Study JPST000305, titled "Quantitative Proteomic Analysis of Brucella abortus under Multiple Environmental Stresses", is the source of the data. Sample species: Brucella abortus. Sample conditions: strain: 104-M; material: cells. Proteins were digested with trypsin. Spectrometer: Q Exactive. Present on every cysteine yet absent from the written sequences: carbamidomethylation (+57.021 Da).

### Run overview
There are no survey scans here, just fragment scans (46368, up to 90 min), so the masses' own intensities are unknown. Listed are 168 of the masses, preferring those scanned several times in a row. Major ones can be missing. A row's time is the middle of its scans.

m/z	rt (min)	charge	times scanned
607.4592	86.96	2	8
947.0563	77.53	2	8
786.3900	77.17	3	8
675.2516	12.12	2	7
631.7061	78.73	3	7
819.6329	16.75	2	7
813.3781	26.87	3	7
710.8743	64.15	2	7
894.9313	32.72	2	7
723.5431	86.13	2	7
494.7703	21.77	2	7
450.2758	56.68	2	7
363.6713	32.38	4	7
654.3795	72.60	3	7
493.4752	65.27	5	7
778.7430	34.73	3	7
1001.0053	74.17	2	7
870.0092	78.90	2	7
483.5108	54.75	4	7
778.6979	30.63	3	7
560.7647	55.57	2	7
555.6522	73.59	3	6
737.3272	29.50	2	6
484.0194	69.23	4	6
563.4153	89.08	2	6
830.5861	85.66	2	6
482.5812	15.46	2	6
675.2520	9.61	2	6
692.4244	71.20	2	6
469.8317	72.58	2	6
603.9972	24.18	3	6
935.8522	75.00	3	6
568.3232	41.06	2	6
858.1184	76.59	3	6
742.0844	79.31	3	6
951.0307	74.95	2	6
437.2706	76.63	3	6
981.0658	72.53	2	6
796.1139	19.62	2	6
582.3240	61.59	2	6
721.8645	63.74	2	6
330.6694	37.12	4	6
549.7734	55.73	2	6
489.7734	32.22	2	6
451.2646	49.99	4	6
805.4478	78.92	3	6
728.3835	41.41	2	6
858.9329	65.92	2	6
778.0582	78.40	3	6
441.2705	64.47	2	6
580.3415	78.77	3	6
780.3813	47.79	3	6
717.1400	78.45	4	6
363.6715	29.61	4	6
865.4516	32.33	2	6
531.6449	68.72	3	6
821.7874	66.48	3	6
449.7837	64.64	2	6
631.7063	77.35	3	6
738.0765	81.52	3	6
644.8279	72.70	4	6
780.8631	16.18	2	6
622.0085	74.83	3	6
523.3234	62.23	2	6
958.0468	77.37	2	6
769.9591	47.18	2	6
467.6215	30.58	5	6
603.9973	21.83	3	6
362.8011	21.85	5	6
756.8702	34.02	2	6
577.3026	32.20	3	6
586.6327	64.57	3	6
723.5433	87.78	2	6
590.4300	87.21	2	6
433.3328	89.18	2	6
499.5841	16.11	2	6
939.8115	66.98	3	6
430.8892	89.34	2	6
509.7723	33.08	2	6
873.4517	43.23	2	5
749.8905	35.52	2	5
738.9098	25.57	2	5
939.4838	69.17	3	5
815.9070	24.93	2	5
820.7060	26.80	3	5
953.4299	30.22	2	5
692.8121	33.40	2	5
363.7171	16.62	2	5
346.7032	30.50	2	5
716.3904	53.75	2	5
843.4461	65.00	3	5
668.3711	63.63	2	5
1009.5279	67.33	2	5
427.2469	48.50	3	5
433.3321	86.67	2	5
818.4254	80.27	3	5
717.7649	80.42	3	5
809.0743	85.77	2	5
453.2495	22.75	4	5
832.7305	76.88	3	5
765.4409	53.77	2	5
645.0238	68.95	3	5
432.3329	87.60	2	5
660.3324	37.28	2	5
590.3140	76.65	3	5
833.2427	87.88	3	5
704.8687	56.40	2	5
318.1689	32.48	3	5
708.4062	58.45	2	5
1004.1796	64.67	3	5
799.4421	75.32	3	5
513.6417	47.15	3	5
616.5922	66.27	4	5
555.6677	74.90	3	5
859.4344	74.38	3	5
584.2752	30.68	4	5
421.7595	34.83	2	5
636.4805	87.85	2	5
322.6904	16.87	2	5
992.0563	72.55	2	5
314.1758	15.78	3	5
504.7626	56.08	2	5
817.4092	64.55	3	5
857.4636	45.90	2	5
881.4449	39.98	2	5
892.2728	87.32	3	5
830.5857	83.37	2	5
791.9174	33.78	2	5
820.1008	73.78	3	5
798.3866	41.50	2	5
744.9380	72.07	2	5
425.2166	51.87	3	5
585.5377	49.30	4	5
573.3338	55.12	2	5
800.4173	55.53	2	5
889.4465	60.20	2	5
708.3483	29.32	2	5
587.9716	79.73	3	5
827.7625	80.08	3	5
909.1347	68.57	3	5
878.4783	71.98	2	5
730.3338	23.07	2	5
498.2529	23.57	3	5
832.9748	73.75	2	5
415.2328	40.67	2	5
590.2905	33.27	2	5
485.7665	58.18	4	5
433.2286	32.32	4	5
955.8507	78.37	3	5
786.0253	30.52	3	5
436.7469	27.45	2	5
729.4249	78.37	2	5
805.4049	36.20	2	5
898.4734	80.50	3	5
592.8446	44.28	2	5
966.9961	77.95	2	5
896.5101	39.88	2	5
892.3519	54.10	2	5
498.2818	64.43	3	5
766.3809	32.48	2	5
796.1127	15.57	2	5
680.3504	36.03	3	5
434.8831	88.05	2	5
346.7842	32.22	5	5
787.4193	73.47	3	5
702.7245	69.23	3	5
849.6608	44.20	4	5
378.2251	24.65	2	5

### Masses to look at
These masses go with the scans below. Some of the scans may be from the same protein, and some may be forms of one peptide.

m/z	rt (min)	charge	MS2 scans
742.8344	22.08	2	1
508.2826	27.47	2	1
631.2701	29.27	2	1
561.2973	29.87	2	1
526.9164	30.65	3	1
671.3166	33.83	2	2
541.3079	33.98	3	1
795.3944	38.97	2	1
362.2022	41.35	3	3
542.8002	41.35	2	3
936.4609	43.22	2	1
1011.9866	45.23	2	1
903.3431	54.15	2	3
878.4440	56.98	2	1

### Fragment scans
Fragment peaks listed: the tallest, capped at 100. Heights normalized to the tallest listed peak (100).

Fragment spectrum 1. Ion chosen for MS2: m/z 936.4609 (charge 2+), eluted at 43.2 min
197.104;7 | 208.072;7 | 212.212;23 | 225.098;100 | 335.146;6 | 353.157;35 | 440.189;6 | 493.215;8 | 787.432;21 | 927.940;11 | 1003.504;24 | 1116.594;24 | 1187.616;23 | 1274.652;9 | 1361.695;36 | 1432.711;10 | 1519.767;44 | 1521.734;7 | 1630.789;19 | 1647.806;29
Marked peaks: 787.432: y7; 1003.504: y9; 1116.594: y10; 1187.616: y11; 1274.652: y12; 1361.695: y13; 1432.711: y14; 1519.767: y15; 1647.806: y16; 225.098: b2; 353.157: b3; 440.189: b4; 1630.789: y16-17; 335.146: b3-18; 493.215: b5-18; 197.104: a2; 927.940: precursor-17^2+
Top hit: SHQSASSALTDEEIAGLR
Estimated confidence: 99%
Source protein: Hypothetical polysaccharide accessory transport protein (BruAb2_0100, Q579Y3)

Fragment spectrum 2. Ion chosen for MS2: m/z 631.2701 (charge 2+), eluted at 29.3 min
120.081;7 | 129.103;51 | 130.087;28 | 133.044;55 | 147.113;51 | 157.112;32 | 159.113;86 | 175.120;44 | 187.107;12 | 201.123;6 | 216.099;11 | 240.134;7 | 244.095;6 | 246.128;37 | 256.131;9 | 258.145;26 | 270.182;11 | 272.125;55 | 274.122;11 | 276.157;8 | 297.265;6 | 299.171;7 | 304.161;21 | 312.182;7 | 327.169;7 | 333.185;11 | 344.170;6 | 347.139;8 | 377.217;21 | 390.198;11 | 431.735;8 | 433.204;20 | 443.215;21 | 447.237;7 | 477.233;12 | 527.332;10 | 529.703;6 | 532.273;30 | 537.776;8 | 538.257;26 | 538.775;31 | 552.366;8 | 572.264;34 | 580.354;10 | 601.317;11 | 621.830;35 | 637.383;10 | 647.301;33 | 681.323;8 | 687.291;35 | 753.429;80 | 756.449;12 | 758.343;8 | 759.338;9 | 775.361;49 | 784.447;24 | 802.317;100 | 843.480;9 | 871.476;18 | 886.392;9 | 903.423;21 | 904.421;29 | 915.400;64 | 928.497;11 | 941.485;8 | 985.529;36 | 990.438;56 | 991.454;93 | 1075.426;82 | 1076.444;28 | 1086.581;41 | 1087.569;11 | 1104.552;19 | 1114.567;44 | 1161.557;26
Marked peaks: 175.120: y1; 312.182: y2; 443.215: y3; 572.264: y4; 687.291: y5; 802.317: y6; 915.400: y7; 1075.426: y8; 187.107: b2; 347.139: b3; 529.703: y8-17^2+; 159.113: a2; 133.044: immonium C(cam)
Top hit: SVCLDDEMHR
Estimated confidence: 99%
Source protein: Ubiquinol oxidase subunit 2 (cyoA, Q57FX2)
Looks chimeric with: RPLNVGFSGGEK/2 at m/z 630.84, with 147.113: y1; 276.157: y2; 390.198: y4; 477.233: y5; 580.354: b5; 637.383: b6; 681.323: y7; 784.447: b7; 871.476: b8; 928.497: b9; 985.529: b10; 1114.567: b11

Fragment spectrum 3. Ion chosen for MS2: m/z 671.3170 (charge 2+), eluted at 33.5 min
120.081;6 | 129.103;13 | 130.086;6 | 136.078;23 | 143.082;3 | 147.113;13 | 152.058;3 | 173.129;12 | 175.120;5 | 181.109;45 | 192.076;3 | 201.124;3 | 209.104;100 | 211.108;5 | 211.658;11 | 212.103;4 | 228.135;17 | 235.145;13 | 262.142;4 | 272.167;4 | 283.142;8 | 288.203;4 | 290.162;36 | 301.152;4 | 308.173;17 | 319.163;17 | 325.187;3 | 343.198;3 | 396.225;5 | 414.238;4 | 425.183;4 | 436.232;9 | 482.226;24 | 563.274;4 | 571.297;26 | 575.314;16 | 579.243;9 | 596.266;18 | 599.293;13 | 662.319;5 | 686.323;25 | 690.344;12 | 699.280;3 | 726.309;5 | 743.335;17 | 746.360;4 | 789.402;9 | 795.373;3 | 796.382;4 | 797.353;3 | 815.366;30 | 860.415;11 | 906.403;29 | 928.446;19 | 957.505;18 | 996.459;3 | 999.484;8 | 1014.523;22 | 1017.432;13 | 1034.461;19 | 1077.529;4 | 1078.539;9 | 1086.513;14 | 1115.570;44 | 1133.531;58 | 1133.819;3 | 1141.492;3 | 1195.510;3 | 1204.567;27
Marked peaks: 147.113: y1; 262.142: y2; 319.163: y3; 482.226: y4; 596.266: y5; 743.335: y6; 906.403: y7; 1034.461: y8; 1133.531: y9; 1204.567: y10; 209.104: b2; 308.173: b3; 436.232: b4; 599.293: b5; 746.360: b6; 860.415: b7; 1195.510: b10; 129.103: y1-18; 130.086: y1-17; 301.152: y3-18; 579.243: y5-17; 726.309: y6-17; 1017.432: y8-17; 290.162: b3-18; 181.109: a2; 571.297: a5; 662.319: precursor-18^2+; 228.135: int VQ; 425.183: int YFN; 120.081: immonium F; 136.078: immonium Y
Top hit: HAVQYFNYGDK
Estimated confidence: 99%
Source protein: Ubiquinol oxidase subunit 2 (cyoA, Q57FX2)

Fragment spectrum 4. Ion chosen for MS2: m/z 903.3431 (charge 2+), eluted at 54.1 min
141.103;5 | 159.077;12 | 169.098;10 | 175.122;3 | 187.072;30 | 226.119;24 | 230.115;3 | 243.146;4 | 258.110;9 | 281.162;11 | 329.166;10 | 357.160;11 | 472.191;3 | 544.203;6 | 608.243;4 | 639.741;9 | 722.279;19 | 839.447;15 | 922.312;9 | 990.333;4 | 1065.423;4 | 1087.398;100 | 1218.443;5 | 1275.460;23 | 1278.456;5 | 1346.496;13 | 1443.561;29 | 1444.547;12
Marked peaks: no ion series assigned
Top hit: not identified

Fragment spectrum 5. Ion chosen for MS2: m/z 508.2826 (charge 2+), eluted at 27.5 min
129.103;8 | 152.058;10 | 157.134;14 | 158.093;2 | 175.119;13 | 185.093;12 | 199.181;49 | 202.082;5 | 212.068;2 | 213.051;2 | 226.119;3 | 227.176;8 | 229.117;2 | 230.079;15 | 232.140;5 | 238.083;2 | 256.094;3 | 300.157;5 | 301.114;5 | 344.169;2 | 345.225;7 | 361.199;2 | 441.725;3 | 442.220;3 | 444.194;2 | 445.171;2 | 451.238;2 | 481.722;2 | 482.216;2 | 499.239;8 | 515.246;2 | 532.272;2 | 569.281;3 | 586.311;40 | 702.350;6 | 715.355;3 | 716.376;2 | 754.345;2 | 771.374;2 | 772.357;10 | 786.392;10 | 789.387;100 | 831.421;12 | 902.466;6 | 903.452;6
Marked peaks: 175.119: y1; 232.140: y2; 345.225: y3; 702.350: y6; 789.387: y7; 902.466: y8; 227.176: b2; 158.093: y1-17; 771.374: y7-18; 772.357: y7-17; 199.181: a2; 202.082: int SN; 300.157: int ELG; 445.171: int SNNE
Top hit: LISNNELGR
Estimated confidence: 99%
Source protein: Hypothetical polysaccharide accessory transport protein (BruAb2_0100, Q579Y3)

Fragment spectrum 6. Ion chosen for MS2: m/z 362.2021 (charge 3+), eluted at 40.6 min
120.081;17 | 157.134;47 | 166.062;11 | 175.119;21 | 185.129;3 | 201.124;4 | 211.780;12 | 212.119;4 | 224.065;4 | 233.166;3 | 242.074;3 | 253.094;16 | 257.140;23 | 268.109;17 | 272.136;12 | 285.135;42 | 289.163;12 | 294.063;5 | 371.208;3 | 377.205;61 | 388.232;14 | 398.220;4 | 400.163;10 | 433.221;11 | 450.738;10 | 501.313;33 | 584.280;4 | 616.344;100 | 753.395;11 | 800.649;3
Marked peaks: 175.119: y1; 289.163: y2; 388.232: y3; 501.313: y4; 616.344: y5; 753.395: y6; 377.205: y6^2+; 450.738: y7^2+; 185.129: b2; 584.280: b5; 272.136: y2-17; 371.208: y3-17; 157.134: a2; 253.094: int HD; 257.140: int FH-28; 285.135: int FH; 398.220: int LFH; 400.163: int FHD; 120.081: immonium F
Top hit: ALFHDIVNR
Estimated confidence: 99%
Source protein: Ubiquinol oxidase subunit 2 (cyoA, Q57FX2)

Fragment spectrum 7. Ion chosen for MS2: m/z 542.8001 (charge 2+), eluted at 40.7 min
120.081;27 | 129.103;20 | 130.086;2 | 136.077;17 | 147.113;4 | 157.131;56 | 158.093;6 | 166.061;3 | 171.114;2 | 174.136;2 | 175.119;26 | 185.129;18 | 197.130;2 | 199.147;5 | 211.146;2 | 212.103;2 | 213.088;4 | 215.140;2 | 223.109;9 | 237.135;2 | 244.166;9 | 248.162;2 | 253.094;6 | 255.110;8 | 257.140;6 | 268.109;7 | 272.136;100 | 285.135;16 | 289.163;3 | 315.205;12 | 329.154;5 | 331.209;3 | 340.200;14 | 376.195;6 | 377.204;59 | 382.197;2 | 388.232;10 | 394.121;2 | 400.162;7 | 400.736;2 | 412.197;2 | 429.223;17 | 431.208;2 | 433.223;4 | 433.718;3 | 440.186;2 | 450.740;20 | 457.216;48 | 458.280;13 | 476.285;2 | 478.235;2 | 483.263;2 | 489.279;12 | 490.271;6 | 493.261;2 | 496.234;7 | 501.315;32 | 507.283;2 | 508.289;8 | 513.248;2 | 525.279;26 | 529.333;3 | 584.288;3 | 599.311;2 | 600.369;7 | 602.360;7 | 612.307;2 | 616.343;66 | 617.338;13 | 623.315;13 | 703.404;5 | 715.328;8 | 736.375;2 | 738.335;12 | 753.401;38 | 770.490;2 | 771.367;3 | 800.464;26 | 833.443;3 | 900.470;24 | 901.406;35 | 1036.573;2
Same neutral mass as scan 6, in a different charge state and at about the same time. The peaks in common include scan 6's y1, y2, y3, y4, y5, y6, y6^2+ and y7^2+.
Marked peaks: 175.119: y1; 289.163: y2; 388.232: y3; 501.315: y4; 616.343: y5; 753.401: y6; 377.204: y6^2+; 900.470: y7; 450.740: y7^2+; 507.283: y8^2+; 185.129: b2; 584.288: b5; 158.093: y1-17; 272.136: y2-17; 599.311: y5-17; 736.375: y6-17; 157.131: a2; 253.094: int HD; 257.140: int FH-28; 285.135: int FH; 400.162: int FHD; 513.248: int LFHD; 120.081: immonium F
Top hit: ALFHDIVNR
Estimated confidence: 99%
Source protein: Ubiquinol oxidase subunit 2 (cyoA, Q57FX2)

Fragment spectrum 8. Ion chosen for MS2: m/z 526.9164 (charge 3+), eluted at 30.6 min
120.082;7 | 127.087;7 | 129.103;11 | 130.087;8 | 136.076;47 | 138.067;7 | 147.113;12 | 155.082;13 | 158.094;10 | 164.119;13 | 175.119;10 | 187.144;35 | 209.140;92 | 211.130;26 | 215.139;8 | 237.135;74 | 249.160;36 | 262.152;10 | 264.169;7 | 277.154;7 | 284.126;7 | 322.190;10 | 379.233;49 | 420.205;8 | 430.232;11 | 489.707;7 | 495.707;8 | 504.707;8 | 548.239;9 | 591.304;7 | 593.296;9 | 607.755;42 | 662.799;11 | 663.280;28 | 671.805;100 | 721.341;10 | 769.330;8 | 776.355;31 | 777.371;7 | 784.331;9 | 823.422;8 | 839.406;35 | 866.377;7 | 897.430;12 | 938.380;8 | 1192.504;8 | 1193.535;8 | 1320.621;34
Marked peaks: no ion series assigned
Top hit: no peptide assigned

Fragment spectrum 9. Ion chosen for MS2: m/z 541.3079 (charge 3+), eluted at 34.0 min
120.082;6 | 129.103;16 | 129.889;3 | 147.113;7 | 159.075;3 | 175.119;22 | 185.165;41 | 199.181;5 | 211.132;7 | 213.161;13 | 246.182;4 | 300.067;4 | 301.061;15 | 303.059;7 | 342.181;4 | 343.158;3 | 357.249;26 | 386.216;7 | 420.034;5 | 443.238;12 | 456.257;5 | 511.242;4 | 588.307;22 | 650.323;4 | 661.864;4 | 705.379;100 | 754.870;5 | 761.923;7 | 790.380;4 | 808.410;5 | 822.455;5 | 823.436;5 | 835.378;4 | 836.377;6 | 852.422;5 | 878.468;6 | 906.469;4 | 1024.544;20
Marked peaks: 175.119: y1; 588.307: y6; 1024.544: y10; 661.864: y13^2+; 705.379: y14^2+; 761.923: y15^2+; 213.161: b2; 185.165: a2; 159.075: int SA; 386.216: int SAAR
Top hit: VLSAARPPLEPAGSTR
Estimated confidence: 90%
Source protein: Hypothetical polysaccharide accessory transport protein (BruAb2_0100, Q579Y3)

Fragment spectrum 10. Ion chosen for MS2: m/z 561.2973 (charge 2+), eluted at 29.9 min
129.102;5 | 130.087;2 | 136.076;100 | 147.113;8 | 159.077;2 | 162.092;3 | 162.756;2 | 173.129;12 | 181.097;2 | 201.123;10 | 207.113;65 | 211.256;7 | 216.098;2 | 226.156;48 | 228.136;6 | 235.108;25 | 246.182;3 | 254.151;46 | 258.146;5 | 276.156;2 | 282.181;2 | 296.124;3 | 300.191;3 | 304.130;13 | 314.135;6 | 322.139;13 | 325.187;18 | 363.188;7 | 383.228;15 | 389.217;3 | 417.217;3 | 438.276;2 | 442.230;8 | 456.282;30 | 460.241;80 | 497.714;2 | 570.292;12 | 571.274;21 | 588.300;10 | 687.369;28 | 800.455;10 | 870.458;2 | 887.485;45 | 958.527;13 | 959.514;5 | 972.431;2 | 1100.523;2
Marked peaks: 147.113: y1; 276.156: y2; 363.188: y3; 460.241: y4; 588.300: y5; 687.369: y6; 800.455: y7; 887.485: y8; 958.527: y9; 235.108: b2; 322.139: b3; 129.102: y1-18; 130.087: y1-17; 258.146: y2-18; 442.230: y4-18; 570.292: y5-18; 571.274: y5-17; 870.458: y8-17; 304.130: b3-18; 417.217: b4-18; 207.113: a2; 159.077: int AS; 173.129: int SL-28; 201.123: int SL; 228.136: int VQ; 282.181: int SLV-18; 296.124: int PSE-18; 300.191: int SLV; 314.135: int PSE; 325.187: int VQP; 136.076: immonium Y
Top hit: YASLVQPSEK
Estimated confidence: 99%
Source protein: Ubiquinol oxidase subunit 2 (cyoA, Q57FX2)

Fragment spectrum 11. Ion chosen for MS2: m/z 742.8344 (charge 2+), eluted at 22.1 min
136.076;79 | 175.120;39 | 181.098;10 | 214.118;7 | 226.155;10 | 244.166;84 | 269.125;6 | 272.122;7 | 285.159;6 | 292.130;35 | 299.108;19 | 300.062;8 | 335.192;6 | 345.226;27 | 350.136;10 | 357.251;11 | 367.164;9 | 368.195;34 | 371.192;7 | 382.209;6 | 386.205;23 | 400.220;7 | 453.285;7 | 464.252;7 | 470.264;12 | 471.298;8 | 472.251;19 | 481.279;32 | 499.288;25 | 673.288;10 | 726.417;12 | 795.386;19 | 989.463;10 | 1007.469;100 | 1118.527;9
Marked peaks: 335.192: y3; 472.251: y4; 795.386: y6; 1007.469: y8; 350.136: b3; 989.463: y8-18; 673.288: int PDWHH; 136.076: immonium Y
Top hit: ADYQPDWHHSTK
Estimated confidence: 90%
Source protein: Ubiquinol oxidase subunit 2 (cyoA, Q57FX2)

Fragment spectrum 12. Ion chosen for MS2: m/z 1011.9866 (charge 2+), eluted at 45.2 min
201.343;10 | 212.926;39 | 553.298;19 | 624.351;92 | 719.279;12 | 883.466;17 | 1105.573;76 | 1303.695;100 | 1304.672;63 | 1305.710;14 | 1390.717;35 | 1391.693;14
Marked peaks: 624.351: y6; 1105.573: y10; 553.298: y10^2+; 1303.695: y12; 1390.717: y13; 719.279: b7
Top hit: STEDQASPTPPWTPPASPR picked at isotope +1
Estimated confidence: 60%
Source protein: Hypothetical polysaccharide accessory transport protein (BruAb2_0100, Q579Y3), if the peptide is right

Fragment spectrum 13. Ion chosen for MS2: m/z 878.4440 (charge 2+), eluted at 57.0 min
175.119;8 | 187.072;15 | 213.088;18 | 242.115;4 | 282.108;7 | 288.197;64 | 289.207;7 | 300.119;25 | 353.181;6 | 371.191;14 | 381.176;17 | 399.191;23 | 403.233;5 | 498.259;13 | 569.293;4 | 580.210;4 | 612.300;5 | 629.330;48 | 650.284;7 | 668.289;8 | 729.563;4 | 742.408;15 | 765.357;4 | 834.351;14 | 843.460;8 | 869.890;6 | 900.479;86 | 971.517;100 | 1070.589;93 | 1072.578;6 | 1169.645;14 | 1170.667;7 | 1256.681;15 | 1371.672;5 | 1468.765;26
Marked peaks: 175.119: y1; 288.197: y2; 403.233: y3; 629.330: y5; 742.408: y6; 843.460: y7; 900.479: y8; 971.517: y9; 1070.589: y10; 1169.645: y11; 1256.681: y12; 1468.765: y14; 187.072: b2; 612.300: y5-17; 668.289: b7-18; 213.088: int PD; 282.108: int PDS-18; 300.119: int PDS; 399.191: int PDSV; 498.259: int PDSVV; 569.293: int PDSVVA
Top hit: DATPDSVVAGTLPEDLR
Estimated confidence: 99%
Source protein: Hypothetical polysaccharide accessory transport protein (BruAb2_0100, Q579Y3)

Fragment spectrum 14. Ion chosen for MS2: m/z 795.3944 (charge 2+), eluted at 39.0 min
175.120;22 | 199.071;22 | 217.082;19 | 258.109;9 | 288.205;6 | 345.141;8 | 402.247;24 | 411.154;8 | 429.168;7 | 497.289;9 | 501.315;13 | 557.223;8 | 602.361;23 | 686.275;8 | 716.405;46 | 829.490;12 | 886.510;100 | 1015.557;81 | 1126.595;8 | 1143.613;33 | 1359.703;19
Marked peaks: 175.120: y1; 288.205: y2; 402.247: y3; 501.315: y4; 602.361: y5; 716.405: y6; 829.490: y7; 886.510: y8; 1015.557: y9; 1143.613: y10; 1359.703: y12; 1126.595: y10-17; 429.168: b4-18; 557.223: b5-18; 199.071: int SE-18; 217.082: int SE; 258.109: int EQ; 345.141: int SEQ
Top hit: ETSEQEGLNTVNIR
Estimated confidence: 99%
Source protein: Hypothetical polysaccharide accessory transport protein (BruAb2_0100, Q579Y3)

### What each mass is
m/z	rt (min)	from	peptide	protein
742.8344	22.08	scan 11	ADYQPDWHHSTK	cyoA
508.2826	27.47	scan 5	LISNNELGR	Hypothetical polysaccharide accessory transport protein (Q579Y3)
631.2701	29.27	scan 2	SVCLDDEMHR	cyoA
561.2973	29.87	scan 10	YASLVQPSEK	cyoA
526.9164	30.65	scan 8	no label	-
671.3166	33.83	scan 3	HAVQYFNYGDK	cyoA
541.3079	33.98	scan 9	VLSAARPPLEPAGSTR	Hypothetical polysaccharide accessory transport protein (Q579Y3)
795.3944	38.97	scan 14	ETSEQEGLNTVNIR	Hypothetical polysaccharide accessory transport protein (Q579Y3)
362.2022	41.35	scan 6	ALFHDIVNR	cyoA
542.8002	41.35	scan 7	ALFHDIVNR	cyoA
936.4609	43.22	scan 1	SHQSASSALTDEEIAGLR	Hypothetical polysaccharide accessory transport protein (Q579Y3)
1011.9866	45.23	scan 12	STEDQASPTPPWTPPASPR picked at isotope +1 (uncertain)	Hypothetical polysaccharide accessory transport protein (Q579Y3), if the peptide is right
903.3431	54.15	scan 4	no label	-
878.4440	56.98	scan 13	DATPDSVVAGTLPEDLR	Hypothetical polysaccharide accessory transport protein (Q579Y3)

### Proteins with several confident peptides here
- Scans 1, 5, 9, 13 and 14: 5 peptides of Hypothetical polysaccharide accessory transport protein (BruAb2_0100, Q579Y3). These scans cover residues 58-75, 350-358, 382-398 and 513-542 of its 572 residues. Scan 12 may belong here too.
- Scans 2, 3, 6, 7, 10 and 11: 5 peptides of Ubiquinol oxidase subunit 2 (cyoA, Q57FX2). These scans cover residues 76-87, 253-282 and 288-297 of its 337 residues.